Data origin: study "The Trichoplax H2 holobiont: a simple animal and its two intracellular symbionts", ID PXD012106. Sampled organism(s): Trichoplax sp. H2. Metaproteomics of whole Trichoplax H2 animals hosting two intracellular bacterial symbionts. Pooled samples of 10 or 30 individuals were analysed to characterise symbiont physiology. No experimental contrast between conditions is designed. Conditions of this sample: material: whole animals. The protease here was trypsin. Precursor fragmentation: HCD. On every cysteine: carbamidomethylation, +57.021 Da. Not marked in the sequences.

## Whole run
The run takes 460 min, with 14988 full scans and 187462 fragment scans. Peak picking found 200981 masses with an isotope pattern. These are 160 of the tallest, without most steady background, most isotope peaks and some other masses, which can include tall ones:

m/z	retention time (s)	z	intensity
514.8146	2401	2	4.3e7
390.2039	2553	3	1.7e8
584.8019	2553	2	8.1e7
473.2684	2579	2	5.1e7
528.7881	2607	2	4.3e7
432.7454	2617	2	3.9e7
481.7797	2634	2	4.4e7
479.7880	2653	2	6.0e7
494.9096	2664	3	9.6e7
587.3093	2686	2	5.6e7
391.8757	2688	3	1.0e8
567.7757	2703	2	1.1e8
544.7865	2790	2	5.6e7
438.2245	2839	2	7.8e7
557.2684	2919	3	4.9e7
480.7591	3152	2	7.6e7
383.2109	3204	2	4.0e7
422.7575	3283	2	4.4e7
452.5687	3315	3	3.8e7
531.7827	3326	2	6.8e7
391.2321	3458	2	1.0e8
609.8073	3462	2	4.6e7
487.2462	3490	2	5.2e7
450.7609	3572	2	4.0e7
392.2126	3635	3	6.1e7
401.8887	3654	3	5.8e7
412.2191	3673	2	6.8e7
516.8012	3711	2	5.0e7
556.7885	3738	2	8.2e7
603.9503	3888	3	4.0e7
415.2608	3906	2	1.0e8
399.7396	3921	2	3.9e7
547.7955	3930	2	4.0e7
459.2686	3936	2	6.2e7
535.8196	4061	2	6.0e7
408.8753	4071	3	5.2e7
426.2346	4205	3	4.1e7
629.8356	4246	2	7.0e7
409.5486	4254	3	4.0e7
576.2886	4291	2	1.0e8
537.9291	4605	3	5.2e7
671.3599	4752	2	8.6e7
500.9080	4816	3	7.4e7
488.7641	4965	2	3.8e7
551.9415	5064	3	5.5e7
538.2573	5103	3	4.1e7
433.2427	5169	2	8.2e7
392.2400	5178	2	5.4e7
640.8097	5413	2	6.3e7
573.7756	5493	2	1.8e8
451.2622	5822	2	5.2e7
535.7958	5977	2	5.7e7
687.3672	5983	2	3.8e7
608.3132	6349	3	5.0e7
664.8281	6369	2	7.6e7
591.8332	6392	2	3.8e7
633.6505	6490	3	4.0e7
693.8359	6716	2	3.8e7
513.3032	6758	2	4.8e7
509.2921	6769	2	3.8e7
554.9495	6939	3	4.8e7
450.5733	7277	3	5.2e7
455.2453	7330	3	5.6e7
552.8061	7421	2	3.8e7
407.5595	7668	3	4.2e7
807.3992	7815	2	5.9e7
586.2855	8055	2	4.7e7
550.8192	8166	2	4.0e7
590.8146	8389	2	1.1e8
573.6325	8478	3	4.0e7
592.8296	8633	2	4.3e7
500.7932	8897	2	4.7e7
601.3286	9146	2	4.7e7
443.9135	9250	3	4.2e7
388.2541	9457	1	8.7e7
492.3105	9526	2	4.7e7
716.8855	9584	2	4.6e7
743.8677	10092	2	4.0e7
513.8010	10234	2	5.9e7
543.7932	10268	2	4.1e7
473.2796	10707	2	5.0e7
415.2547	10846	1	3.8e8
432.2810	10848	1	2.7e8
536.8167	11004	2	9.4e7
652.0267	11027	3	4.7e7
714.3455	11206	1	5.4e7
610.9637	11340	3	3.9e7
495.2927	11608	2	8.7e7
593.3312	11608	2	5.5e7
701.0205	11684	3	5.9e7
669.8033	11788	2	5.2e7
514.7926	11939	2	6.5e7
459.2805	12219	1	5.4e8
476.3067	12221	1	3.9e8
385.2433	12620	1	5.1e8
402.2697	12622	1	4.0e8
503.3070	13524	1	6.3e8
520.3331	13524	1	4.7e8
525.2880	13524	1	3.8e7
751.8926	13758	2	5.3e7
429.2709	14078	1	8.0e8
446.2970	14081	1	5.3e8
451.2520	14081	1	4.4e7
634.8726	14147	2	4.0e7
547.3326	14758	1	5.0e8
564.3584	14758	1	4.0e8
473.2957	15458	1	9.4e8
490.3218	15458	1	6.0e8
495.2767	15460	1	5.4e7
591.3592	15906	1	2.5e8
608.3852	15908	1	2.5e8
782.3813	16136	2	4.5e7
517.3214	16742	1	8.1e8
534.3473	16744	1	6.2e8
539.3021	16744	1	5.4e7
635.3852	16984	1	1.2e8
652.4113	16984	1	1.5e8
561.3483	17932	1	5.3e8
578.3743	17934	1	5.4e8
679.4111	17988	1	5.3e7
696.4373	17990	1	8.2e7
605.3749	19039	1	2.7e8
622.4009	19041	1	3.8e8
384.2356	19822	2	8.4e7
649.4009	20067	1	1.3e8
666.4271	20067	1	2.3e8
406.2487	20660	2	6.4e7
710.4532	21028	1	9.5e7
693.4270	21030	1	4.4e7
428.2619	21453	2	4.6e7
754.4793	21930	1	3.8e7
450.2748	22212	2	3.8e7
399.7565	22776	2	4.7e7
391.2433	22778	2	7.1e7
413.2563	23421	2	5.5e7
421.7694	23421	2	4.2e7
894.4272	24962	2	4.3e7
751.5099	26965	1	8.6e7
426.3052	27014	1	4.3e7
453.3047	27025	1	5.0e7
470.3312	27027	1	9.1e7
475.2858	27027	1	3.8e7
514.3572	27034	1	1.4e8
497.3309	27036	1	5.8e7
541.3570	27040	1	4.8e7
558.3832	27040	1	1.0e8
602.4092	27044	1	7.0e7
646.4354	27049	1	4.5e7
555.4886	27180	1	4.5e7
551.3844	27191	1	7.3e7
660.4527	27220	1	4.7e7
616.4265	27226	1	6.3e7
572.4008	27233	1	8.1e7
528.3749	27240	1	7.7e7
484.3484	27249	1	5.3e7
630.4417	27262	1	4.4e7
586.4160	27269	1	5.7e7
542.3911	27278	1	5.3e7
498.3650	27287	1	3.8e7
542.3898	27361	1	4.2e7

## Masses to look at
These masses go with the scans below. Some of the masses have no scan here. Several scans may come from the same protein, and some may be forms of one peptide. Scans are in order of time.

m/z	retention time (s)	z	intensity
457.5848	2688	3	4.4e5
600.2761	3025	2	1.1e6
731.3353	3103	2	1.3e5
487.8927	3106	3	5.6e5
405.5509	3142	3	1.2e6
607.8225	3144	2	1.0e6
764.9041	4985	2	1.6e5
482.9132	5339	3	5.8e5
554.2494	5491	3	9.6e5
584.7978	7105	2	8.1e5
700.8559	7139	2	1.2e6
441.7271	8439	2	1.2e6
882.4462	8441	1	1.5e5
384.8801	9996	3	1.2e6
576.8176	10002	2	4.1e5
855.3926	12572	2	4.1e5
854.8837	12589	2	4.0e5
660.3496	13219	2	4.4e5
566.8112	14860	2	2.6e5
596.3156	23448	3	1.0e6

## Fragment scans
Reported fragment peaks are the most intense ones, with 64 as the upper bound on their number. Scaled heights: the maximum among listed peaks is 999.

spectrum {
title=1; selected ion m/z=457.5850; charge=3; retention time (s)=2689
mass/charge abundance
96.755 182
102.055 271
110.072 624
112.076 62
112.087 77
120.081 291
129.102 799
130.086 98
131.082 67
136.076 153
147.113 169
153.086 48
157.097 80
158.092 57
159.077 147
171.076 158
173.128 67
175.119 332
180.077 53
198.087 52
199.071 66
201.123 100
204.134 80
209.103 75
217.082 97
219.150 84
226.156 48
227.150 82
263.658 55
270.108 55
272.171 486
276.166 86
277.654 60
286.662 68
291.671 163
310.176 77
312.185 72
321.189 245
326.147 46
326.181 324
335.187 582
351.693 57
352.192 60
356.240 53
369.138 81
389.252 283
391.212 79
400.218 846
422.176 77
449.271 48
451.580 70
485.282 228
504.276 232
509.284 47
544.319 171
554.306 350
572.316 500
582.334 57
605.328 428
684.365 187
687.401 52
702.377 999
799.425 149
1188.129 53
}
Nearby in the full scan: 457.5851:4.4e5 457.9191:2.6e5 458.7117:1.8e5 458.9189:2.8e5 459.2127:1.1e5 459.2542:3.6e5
Proposed peptides:
* RKAESPPTDLTR: 99%
From: Terpene cyclase/mutase family member (TRIADDRAFT_22852, B3RQW9, Trichoplax adhaerens)
Fragment annotation:
702.38  y6
400.22  y7++
335.19  b6++
572.32  b5
605.33  y5
554.31  b5-H2O
175.12  y1
326.18  b6-H2O++
389.25  y3
102.06  E immonium
504.28  y4
485.28  b4
684.37  y6-H2O
544.32  a5
799.43  y7
217.08  int(ES)
276.17  y2
391.21  y7-H2O++
112.09  R-NH3 immonium
451.58  parent-H2O+++
286.66  b5++
199.07  int(ES-H2O)
277.65  b5-H2O++
351.69  y6++
158.09  y1-NH3
356.24  b3

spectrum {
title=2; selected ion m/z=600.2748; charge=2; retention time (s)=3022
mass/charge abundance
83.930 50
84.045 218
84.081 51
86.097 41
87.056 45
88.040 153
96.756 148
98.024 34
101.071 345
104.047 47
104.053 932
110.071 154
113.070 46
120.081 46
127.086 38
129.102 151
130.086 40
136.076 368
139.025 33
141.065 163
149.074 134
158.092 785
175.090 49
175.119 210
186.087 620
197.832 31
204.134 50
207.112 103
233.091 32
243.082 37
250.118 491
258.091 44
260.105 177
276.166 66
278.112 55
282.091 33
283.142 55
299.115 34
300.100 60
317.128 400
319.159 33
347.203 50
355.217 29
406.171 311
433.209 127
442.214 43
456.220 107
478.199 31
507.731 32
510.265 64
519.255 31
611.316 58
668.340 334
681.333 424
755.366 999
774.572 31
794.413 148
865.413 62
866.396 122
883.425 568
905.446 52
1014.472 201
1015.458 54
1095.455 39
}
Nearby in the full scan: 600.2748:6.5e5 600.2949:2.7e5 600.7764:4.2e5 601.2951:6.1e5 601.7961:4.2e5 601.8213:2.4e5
Proposed peptides:
* NAMQSGTYATR: 99%
From: NADH dehydrogenase [ubiquinone] iron-sulfur protein 4, mitochondrial (TRIADDRAFT_22290, B3RRR1, Trichoplax adhaerens)
Fragment annotation:
755.37  y7
104.05  M immonium
158.09  a2
186.09  b2
883.43  y8
317.13  b3
136.08  Y immonium
101.07  Q immonium
668.34  y6
84.05  Q-NH3 immonium
175.12  y1
1014.47  y9
260.11  int(MQ)
433.21  y8-H2O++
866.40  y8-NH3
276.17  y2
510.27  y4
865.41  y8-H2O
300.10  b3-NH3
611.32  y5
347.20  y3
87.06  a1
442.21  y8++
299.12  b3-H2O
507.73  y9++
Likely also present: NYQLPQHDGK [z=2] - y2 204.13, b2 278.11, y3 319.16, b3 406.17, y4 456.22, b4 519.26, y6 681.33, y7 794.41

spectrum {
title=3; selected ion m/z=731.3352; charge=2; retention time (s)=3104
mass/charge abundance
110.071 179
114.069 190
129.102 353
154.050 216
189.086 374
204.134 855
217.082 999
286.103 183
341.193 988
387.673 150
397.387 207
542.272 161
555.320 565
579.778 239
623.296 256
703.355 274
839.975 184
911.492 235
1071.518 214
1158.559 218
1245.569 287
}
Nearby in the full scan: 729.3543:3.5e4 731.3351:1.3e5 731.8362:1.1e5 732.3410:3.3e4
Proposed peptides:
* SESSCNEITLHGK: 99%
From: Uncharacterized protein (TRIADDRAFT_32827, B3SBN4, Trichoplax adhaerens)
Fragment annotation:
217.08  b2
341.19  y3
204.13  y2
555.32  y5
189.09  a2
129.10  y1-H2O
1245.57  y11
623.30  y11++
579.78  y10++
911.49  y8
1158.56  y10
1071.52  y9
286.10  b3-H2O
110.07  H immonium

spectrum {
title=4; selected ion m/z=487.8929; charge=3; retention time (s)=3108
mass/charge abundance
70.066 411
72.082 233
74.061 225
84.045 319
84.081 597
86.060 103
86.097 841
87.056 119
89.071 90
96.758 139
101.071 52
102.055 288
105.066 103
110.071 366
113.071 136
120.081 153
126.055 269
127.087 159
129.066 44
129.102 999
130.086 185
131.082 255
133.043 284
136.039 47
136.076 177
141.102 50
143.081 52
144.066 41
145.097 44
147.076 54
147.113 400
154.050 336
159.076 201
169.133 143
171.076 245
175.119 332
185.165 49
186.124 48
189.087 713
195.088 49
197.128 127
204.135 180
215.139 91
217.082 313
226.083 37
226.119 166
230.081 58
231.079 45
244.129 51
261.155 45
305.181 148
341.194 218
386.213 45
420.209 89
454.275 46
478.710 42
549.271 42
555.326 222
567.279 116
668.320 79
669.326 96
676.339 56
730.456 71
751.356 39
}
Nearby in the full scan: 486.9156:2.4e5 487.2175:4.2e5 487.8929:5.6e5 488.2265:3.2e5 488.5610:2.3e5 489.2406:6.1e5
Same neutral mass as scan 3, at another charge and at about the same time. The peaks in common include that scan's b2, y2, y3 and y5.
Proposed peptides:
* SESSCNEITLHGK: 99%
From: Uncharacterized protein (TRIADDRAFT_32827, B3SBN4, Trichoplax adhaerens)
Fragment annotation:
129.10  y1-H2O
86.10  L/I immonium
189.09  a2
84.08  K-NH3 immonium
147.11  y1
110.07  H immonium
84.05  E-H2O immonium
217.08  b2
102.06  E immonium
133.04  C(cam) immonium
74.06  y1++
555.33  y5
341.19  y3
130.09  y1-NH3
204.14  y2
87.06  N immonium
186.12  y2-H2O
454.28  y4

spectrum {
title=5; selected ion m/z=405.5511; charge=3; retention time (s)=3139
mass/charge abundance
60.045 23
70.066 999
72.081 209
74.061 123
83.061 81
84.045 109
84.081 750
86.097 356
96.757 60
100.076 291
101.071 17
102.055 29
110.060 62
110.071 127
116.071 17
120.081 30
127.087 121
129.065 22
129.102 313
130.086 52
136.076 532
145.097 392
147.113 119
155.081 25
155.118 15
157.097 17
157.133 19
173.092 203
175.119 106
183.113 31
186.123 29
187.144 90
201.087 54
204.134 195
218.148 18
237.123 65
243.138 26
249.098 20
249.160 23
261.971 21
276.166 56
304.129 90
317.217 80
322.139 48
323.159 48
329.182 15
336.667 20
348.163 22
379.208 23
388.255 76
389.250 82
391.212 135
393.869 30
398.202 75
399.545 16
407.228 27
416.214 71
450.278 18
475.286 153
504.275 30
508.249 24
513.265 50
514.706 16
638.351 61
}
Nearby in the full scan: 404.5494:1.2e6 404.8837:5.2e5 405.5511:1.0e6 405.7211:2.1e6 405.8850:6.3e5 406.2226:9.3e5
Against scan 1, this peptide measures about 156.10 Da lighter. Recurring here: that scan's y1, y2, y3 and y4. Shifted by that mass: that scan's b4 to 329.18 (b3 here), b5 to 416.21 (b4 here).
Proposed peptides:
* KAESPPTDLTR: 99%
From: Terpene cyclase/mutase family member (TRIADDRAFT_22852, B3RQW9, Trichoplax adhaerens)
Fragment annotation:
70.07  P immonium
84.08  K-NH3 immonium
86.10  L/I immonium
391.21  y7-H2O++
74.06  T immonium
84.05  E-H2O immonium
175.12  y1
389.25  y3
398.20  b4-H2O
416.21  b4
276.17  y2
513.27  b5
183.11  b2-NH3
504.28  y4
186.12  y3-H2O++
102.06  E immonium
508.25  y9++
60.05  S immonium
399.55  parent-H2O+++
329.18  b3
Likely also present: ATYSAIGK [z=2] - y1 147.11, b2 173.09, y2 204.13, y3 317.22, y4 388.26, y5 475.29, y6 638.35

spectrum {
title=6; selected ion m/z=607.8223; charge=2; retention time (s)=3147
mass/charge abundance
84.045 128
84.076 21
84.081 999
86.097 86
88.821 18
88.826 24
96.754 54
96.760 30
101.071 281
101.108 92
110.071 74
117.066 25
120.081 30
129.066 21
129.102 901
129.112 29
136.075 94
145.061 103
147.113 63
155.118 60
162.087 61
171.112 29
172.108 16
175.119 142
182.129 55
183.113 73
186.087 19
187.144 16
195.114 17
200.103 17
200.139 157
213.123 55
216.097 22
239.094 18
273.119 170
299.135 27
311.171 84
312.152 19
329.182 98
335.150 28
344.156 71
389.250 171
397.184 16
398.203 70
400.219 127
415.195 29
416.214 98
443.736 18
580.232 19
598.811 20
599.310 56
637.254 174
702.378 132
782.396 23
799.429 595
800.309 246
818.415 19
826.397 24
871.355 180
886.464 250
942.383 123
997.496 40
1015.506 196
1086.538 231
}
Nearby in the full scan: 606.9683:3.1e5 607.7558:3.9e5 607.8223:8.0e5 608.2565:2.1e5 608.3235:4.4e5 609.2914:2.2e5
Same neutral mass as scan 5, in a different charge state and at about the same time. Recurring here: scan 5's b3, b4, y1 and y3.
Proposed peptides:
* KAESPPTDLTR: 99%
From: Terpene cyclase/mutase family member (TRIADDRAFT_22852, B3RQW9, Trichoplax adhaerens)
Fragment annotation:
84.08  K-NH3 immonium
799.43  y7
886.46  y8
1086.54  y10
1015.51  y9
389.25  y3
200.14  b2
175.12  y1
702.38  y6
84.05  E-H2O immonium
400.22  y7++
329.18  b3
416.21  b4
101.11  a1
86.10  L/I immonium
311.17  b3-H2O
183.11  b2-NH3
398.20  b4-H2O
599.31  parent-NH3++
182.13  b2-H2O
997.50  y9-H2O
129.11  R immonium
826.40  b8
782.40  y7-NH3
598.81  parent-H2O++
312.15  b3-NH3
443.74  y8++
Likely also present: SGQAAYGNMCR [z=2] - b2 145.06, b3 273.12, y2 335.15, b4 344.16, b5 415.20, y4 580.23, y5 637.25, y7 871.36

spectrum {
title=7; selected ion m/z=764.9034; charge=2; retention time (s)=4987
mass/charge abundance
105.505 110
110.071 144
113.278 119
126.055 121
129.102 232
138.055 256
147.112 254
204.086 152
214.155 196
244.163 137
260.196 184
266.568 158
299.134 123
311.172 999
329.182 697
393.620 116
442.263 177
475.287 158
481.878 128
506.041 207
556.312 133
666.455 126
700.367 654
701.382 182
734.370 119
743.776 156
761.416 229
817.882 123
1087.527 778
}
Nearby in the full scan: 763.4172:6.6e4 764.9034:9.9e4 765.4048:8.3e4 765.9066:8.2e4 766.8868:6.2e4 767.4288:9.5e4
Proposed peptides:
* VTQIPDNPPEYKK: 90%
From: Terpene cyclase/mutase family member (TRIADDRAFT_22852, B3RQW9, Trichoplax adhaerens)
Fragment annotation:
311.17  b3-H2O
1087.53  y9
329.18  b3
147.11  y1
129.10  y1-H2O
761.42  y6
442.26  b4

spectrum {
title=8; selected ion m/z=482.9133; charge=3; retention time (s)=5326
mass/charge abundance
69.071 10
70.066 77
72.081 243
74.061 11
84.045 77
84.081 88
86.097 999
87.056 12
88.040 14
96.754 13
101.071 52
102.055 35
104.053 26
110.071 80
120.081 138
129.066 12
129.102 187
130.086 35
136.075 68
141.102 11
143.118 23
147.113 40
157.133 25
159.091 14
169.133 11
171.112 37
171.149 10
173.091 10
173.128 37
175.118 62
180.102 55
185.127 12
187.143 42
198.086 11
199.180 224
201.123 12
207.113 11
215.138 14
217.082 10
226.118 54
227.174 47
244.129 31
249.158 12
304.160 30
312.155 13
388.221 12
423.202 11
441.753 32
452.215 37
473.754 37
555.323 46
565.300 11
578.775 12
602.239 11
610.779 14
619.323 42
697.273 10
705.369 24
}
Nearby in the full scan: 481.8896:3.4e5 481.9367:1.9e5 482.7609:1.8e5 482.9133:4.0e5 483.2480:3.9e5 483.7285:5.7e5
Proposed peptides: no confident match

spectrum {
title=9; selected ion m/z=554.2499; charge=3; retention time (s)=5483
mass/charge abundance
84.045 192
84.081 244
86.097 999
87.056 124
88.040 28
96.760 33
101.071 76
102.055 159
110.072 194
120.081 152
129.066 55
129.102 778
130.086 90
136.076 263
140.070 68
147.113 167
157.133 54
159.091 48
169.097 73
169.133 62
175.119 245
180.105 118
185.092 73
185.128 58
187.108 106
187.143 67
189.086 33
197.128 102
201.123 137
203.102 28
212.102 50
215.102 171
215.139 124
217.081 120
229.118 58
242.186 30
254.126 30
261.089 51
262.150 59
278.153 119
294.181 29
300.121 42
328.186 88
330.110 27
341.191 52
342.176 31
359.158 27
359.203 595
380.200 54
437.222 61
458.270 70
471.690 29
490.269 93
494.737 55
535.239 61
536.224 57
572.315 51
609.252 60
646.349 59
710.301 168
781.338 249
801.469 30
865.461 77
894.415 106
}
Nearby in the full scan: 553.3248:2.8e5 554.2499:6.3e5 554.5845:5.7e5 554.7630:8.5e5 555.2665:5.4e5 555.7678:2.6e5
Proposed peptides:
* QTWHYEDENVPSR: 90%
From: Terpene cyclase/mutase family member (TRIADDRAFT_22852, B3RQW9, Trichoplax adhaerens)
Fragment annotation:
359.20  y3
136.08  Y immonium
175.12  y1
110.07  H immonium
84.05  E-H2O immonium
102.06  E immonium
87.06  N immonium
180.11  y3++
101.07  a1
458.27  y4
535.24  b4-H2O
262.15  y2
536.22  b4-NH3
341.19  y3-H2O
572.32  y5
212.10  b2-H2O
159.09  W immonium
342.18  y3-NH3
471.69  b7-H2O++
88.04  D immonium

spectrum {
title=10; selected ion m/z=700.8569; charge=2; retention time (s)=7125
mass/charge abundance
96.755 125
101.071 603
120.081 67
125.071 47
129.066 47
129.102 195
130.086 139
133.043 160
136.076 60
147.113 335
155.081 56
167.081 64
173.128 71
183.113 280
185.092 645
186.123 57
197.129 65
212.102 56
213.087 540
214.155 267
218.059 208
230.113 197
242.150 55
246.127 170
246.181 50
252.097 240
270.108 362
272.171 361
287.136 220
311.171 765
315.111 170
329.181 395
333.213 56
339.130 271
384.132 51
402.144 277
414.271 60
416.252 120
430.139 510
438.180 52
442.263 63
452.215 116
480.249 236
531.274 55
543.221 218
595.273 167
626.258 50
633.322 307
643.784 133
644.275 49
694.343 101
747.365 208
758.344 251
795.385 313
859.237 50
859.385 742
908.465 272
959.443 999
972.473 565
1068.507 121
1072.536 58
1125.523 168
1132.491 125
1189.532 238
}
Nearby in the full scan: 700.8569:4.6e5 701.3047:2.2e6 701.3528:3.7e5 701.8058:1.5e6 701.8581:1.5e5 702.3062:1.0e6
Compared with scan 7, the neutral mass is about 128.09 Da lighter. Shared peaks include scan 7's b3, b4 and y1. Shifted by that mass: that scan's y6 to 633.32 (y5 here), y9 to 959.44 (y8 here).
Proposed peptides:
* VTQIPDNPPEYK: 90%
From: Terpene cyclase/mutase family member (TRIADDRAFT_22852, B3RQW9, Trichoplax adhaerens)
Fragment annotation:
959.44  y8
311.17  b3-H2O
101.07  Q immonium
329.18  b3
147.11  y1
633.32  y5
183.11  b2-H2O
747.37  y6
129.10  y1-H2O
130.09  y1-NH3
173.13  a2
442.26  b4
136.08  Y immonium
414.27  a4
1072.54  y9

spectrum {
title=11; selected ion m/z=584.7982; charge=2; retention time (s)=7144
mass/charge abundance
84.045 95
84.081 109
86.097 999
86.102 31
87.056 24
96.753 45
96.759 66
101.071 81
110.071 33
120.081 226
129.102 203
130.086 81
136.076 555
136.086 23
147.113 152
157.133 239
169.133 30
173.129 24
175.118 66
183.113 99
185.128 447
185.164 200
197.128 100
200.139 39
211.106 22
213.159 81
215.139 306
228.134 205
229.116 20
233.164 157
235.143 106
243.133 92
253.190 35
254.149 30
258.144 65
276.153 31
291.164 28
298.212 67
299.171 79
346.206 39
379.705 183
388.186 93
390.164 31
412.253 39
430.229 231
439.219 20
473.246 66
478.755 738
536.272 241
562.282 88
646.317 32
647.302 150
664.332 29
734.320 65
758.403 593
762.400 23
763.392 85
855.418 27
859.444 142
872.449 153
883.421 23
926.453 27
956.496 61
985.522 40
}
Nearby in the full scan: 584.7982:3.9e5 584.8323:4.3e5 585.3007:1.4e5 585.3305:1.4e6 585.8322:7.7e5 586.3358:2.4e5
Proposed peptides:
* ELYVQPYEK: 99%
From: Terpene cyclase/mutase family member (TRIADDRAFT_22852, B3RQW9, Trichoplax adhaerens)
Fragment annotation:
86.10  L/I immonium
136.08  Y immonium
215.14  a2
536.27  y4
129.10  y1-H2O
147.11  y1
647.30  y5-NH3
84.08  K-NH3 immonium
84.05  E-H2O immonium
388.19  b3-H2O
243.13  b2
763.39  y6
130.09  y1-NH3
101.07  Q immonium
258.14  y2-H2O
646.32  y5-H2O
276.15  y2
390.16  int(PYE)
664.33  y5
926.45  y7
439.22  y3

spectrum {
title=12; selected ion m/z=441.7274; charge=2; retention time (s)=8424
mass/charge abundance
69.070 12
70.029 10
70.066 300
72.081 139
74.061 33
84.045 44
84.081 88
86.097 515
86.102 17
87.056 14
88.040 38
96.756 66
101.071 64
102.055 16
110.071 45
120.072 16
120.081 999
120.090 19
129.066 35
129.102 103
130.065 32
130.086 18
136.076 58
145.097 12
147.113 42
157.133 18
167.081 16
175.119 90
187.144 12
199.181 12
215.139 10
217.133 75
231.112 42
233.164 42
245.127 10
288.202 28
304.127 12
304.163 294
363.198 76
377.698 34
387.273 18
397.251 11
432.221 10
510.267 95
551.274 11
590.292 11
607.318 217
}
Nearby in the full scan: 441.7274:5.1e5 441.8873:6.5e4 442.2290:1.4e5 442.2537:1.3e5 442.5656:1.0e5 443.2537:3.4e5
Proposed peptides:
* GAFPFSTR: 99%
From: Terpene cyclase/mutase family member (TRIADDRAFT_22852, B3RQW9, Trichoplax adhaerens)
Fragment annotation:
120.08  F immonium
70.07  P immonium
304.16  y5++
607.32  y5
510.27  y4
175.12  y1
363.20  y3
217.13  int(FP-CO)
101.07  a2
129.07  b2
377.70  y6++
74.06  T immonium
590.29  y5-NH3
245.13  int(FP)

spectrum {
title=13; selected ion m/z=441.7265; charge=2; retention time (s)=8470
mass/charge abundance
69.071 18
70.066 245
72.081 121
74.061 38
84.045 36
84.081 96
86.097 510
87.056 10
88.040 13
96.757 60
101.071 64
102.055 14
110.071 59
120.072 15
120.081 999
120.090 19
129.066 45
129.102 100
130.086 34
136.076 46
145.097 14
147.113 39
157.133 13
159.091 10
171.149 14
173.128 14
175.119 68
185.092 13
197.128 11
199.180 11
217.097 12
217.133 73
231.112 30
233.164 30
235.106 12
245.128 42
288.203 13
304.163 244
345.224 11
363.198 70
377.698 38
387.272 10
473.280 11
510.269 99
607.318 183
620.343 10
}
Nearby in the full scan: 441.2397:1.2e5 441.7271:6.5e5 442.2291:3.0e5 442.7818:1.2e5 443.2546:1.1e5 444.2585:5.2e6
The same precursor as scan 12. The peaks in common include that scan's b2, y1, y3, y4, y5, y5++ and y6++.
Proposed peptides:
* GAFPFSTR: 98%
From: Terpene cyclase/mutase family member (TRIADDRAFT_22852, B3RQW9, Trichoplax adhaerens)
Fragment annotation:
120.08  F immonium
70.07  P immonium
304.16  y5++
607.32  y5
510.27  y4
217.13  int(FP-CO)
363.20  y3
175.12  y1
101.07  a2
129.07  b2
245.13  int(FP)
74.06  T immonium
377.70  y6++
235.11  int(FS)
217.10  int(FS-H2O)

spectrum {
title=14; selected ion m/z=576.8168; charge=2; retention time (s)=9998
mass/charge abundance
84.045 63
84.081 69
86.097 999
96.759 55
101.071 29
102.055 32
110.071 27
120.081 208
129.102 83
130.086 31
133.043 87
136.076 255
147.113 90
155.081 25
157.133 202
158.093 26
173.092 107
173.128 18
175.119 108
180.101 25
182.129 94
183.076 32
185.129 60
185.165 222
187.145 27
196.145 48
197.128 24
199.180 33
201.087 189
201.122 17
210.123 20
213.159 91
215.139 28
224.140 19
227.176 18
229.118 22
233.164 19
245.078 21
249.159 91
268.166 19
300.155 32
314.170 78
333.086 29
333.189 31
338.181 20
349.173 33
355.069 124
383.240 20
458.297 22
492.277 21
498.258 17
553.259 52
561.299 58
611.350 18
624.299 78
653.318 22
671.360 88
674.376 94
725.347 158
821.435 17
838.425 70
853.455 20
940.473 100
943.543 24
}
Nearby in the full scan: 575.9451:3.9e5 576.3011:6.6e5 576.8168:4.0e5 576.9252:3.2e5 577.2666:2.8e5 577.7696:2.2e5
Proposed peptides:
* ALDELLDHVK: 95%
From: Terpene cyclase/mutase family member (TRIADDRAFT_22852, B3RQW9, Trichoplax adhaerens)
Fragment annotation:
86.10  L/I immonium
157.13  a2
147.11  y1
129.10  y1-H2O
84.08  K-NH3 immonium
84.05  E-H2O immonium
185.13  b2
102.06  E immonium
300.16  b3
130.09  y1-NH3
110.07  H immonium
383.24  y3
611.35  y5
Likely also present: EALLTAGFSDK [z=2] - b2 201.09, b3 314.17, y3 349.17, y5 553.26, y6 624.30, y7 725.35, y8 838.43

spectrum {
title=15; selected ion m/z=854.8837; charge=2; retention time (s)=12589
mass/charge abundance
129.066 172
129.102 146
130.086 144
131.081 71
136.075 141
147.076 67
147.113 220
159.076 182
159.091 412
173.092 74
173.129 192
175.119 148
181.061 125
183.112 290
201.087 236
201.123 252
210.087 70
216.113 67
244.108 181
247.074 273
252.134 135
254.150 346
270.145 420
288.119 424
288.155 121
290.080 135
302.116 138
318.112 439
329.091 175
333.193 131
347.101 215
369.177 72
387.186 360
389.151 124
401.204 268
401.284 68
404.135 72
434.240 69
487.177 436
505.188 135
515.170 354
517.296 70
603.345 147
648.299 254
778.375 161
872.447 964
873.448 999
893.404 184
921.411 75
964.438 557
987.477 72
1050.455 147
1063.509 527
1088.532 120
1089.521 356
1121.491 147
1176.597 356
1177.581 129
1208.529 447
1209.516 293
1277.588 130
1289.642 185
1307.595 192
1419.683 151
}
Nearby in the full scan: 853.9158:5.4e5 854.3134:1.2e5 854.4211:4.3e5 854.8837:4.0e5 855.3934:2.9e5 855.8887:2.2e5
Proposed peptides:
* ECGWIVADCTAEGLK: 99%
From: Terpene cyclase/mutase family member (TRIADDRAFT_22852, B3RQW9, Trichoplax adhaerens)
Fragment annotation:
964.44  y9
1063.51  y10
159.09  W immonium
1176.60  y11
515.17  b4-H2O
147.11  y1
347.10  b3
893.40  y8
329.09  b3-H2O
778.38  y7
1419.68  y13
129.10  y1-H2O
130.09  y1-NH3
290.08  b2
404.14  int(CGW)
517.30  y5
Likely also present: ISAEVSAECLGEEWK [z=2] - b2 201.12, y2 333.19, b4 401.20, y5 648.30, y7 921.41, y8 1050.46, y9 1121.49, y10 1208.53, y11 1307.60

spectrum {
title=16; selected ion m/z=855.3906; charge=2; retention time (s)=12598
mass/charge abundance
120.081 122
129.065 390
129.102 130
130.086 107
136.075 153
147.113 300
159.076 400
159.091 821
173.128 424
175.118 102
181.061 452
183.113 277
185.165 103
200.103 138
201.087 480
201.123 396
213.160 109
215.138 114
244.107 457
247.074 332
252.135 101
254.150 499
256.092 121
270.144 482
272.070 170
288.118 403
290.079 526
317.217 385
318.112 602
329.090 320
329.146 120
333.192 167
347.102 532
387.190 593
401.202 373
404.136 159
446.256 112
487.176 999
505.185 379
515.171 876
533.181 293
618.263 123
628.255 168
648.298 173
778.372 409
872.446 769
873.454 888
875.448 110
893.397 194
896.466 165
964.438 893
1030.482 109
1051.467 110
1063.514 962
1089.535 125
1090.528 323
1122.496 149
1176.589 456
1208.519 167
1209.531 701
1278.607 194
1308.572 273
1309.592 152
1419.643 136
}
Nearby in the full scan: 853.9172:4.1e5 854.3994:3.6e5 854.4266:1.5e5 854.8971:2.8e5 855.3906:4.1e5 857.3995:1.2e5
Proposed peptides:
* ECGWIVADCTAEGLK with an M+1 precursor: 99%
From: Terpene cyclase/mutase family member (TRIADDRAFT_22852, B3RQW9, Trichoplax adhaerens)
Fragment annotation:
1063.51  y10
964.44  y9
515.17  b4-H2O
159.09  W immonium
347.10  b3
290.08  b2
1176.59  y11
778.37  y7
317.22  y3
505.19  a4
329.09  b3-H2O
147.11  y1
533.18  b4
893.40  y8
272.07  b2-H2O
628.26  b5-H2O
404.14  int(CGW)
129.10  y1-H2O
446.26  y4
130.09  y1-NH3

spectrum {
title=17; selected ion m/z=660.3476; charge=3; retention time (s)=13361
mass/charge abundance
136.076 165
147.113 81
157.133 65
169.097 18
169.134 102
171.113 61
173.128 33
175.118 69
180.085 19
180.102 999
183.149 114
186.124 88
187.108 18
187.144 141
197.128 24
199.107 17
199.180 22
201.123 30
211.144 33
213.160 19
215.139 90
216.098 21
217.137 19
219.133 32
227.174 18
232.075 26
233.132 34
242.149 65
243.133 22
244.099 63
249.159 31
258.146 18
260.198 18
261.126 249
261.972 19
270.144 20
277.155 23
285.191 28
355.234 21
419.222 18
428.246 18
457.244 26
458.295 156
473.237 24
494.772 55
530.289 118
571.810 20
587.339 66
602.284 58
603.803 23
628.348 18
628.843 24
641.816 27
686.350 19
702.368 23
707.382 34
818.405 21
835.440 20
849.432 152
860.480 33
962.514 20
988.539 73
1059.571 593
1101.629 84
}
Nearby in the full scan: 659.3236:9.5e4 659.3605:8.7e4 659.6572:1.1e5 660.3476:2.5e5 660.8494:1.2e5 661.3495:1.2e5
Proposed peptides: unidentified
A peptide near this m/z would explain some peaks: IM[Oxidation]PLFDEPTLK [z=2] - y1 147.11, y2 260.20, b2 261.13, y4 458.30, y5 587.34, y6 702.37, y7 849.43, y8 962.51, y9 1059.57

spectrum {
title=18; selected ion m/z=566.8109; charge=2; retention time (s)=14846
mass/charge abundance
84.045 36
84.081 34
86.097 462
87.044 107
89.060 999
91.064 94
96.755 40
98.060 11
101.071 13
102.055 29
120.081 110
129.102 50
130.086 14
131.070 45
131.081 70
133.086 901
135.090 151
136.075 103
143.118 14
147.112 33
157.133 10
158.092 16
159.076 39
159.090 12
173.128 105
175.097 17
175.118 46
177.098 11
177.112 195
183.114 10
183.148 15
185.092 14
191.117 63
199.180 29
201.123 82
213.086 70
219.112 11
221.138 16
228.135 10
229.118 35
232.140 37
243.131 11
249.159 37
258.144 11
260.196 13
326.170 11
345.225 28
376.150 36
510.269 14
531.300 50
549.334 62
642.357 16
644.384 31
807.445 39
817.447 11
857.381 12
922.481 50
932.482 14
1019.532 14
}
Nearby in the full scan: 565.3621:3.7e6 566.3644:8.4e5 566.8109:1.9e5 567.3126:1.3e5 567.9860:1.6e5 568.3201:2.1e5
Proposed peptides:
* IPDYLWIGR: 99%
From: Terpene cyclase/mutase family member (TRIADDRAFT_22852, B3RQW9, Trichoplax adhaerens)
Fragment annotation:
86.10  L/I immonium
136.08  Y immonium
531.30  y4
922.48  y7
175.12  y1
807.45  y6
232.14  y2
376.15  int(PDY)
644.38  y5
345.23  y3
158.09  y1-NH3
183.15  a2
510.27  y8++
1019.53  y8
159.09  W immonium
326.17  b3

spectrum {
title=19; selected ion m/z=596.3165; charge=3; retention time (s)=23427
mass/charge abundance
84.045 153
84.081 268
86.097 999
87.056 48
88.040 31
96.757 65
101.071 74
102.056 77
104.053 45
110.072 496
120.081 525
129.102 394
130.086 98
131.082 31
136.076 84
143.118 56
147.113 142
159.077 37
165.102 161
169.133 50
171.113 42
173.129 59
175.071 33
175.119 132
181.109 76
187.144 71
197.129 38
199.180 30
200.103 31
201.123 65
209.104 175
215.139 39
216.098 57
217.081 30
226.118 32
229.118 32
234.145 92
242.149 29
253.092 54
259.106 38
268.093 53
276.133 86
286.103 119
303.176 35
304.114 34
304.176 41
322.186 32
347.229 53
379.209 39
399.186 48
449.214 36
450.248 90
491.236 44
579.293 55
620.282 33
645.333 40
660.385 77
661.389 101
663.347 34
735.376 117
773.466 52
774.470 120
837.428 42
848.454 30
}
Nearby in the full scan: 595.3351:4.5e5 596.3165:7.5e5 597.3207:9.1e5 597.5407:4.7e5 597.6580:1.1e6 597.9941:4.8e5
Proposed peptides:
* HALGLNTDKDFLDLSK: 99%
From: Terpene cyclase/mutase family member (TRIADDRAFT_22852, B3RQW9, Trichoplax adhaerens)
Fragment annotation:
86.10  L/I immonium
120.08  F immonium
110.07  H immonium
129.10  y1-H2O
84.08  K-NH3 immonium
209.10  b2
147.11  y1
130.09  y1-NH3
234.15  y2
181.11  a2
201.12  int(LS)
173.13  int(LS-CO)
216.10  int(NT)
143.12  int(LG-CO)
347.23  y3
87.06  N immonium
837.43  y7
171.11  int(LG)
304.18  b3-H2O
379.21  b4
663.35  b12++
322.19  b3
229.12  int(LD)
88.04  D immonium
217.08  int(TD)
242.15  int(ALG)
Likely also present: FQPVHDLTIGVEFGAR [z=3] - y1 175.12, b2 276.13, y3 303.18, y4 450.25, y5 579.29, y7 735.38

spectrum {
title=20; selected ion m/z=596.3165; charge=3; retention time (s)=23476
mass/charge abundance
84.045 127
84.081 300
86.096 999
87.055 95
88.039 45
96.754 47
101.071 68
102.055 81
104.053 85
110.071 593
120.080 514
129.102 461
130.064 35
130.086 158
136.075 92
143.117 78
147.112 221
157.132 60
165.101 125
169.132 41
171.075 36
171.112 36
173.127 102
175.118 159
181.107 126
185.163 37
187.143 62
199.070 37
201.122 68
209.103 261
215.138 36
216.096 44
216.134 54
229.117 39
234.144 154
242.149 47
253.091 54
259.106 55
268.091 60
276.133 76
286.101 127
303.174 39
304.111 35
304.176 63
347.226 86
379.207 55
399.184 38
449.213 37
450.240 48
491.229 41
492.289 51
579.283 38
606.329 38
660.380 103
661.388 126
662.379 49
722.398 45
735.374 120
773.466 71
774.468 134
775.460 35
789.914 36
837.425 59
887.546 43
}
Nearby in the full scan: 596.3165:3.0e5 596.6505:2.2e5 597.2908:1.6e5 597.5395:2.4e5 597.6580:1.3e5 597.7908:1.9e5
The same precursor as scan 19. Recurring here: that scan's b2, b4, y1, y2, y3 and y7.
Proposed peptides:
* HALGLNTDKDFLDLSK: 99%
From: Terpene cyclase/mutase family member (TRIADDRAFT_22852, B3RQW9, Trichoplax adhaerens)
Fragment annotation:
86.10  L/I immonium
110.07  H immonium
120.08  F immonium
129.10  y1-H2O
84.08  K-NH3 immonium
209.10  b2
147.11  y1
130.09  y1-NH3
234.14  y2
181.11  a2
173.13  int(LS-CO)
87.06  N immonium
347.23  y3
143.12  int(LG-CO)
201.12  int(LS)
304.18  b3-H2O
837.43  y7
379.21  b4
216.13  y2-H2O
492.29  b5
242.15  int(ALG)
722.40  y6
88.04  D immonium
216.10  int(NT)
229.12  int(LD)
606.33  b6
789.91  y14++
171.11  int(LG)

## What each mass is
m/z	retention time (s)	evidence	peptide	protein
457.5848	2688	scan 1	RKAESPPTDLTR	Terpene cyclase/mutase family member (B3RQW9)
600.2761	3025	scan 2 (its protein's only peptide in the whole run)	NAMQSGTYATR	NADH dehydrogenase [ubiquinone] iron-sulfur protein 4, mitochondrial (B3RRR1) (rests on one peptide)
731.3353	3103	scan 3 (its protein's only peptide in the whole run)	SESSCNEITLHGK	Uncharacterized protein (B3SBN4) (rests on one peptide)
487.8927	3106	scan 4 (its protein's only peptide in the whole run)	SESSCNEITLHGK	Uncharacterized protein (B3SBN4) (rests on one peptide)
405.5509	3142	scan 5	KAESPPTDLTR	Terpene cyclase/mutase family member (B3RQW9)
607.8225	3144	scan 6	KAESPPTDLTR	Terpene cyclase/mutase family member (B3RQW9)
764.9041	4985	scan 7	VTQIPDNPPEYKK	Terpene cyclase/mutase family member (B3RQW9)
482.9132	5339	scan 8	no label	-
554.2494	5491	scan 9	QTWHYEDENVPSR	Terpene cyclase/mutase family member (B3RQW9)
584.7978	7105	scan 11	ELYVQPYEK	Terpene cyclase/mutase family member (B3RQW9)
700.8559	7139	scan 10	VTQIPDNPPEYK	Terpene cyclase/mutase family member (B3RQW9)
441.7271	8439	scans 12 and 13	GAFPFSTR	Terpene cyclase/mutase family member (B3RQW9)
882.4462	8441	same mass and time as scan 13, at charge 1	GAFPFSTR	Terpene cyclase/mutase family member (B3RQW9)
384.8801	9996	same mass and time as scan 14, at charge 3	ALDELLDHVK	Terpene cyclase/mutase family member (B3RQW9)
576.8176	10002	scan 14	ALDELLDHVK	Terpene cyclase/mutase family member (B3RQW9)
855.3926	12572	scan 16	ECGWIVADCTAEGLK with an M+1 precursor	Terpene cyclase/mutase family member (B3RQW9)
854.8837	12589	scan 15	ECGWIVADCTAEGLK	Terpene cyclase/mutase family member (B3RQW9)
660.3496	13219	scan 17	no label	-
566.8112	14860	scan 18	IPDYLWIGR	Terpene cyclase/mutase family member (B3RQW9)
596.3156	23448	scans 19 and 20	HALGLNTDKDFLDLSK	Terpene cyclase/mutase family member (B3RQW9)

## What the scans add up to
- Scans 1, 5, 6, 7, 9, 10, 11, 12, 13, 14, 15, 16, 18, 19 and 20: 11 peptides of Terpene cyclase/mutase family member (TRIADDRAFT_22852, B3RQW9, Trichoplax adhaerens). These scans cover residues 3-14, 24-36, 44-59, 253-261, 306-315, 356-364, 411-423 and 431-453 of its 717 residues.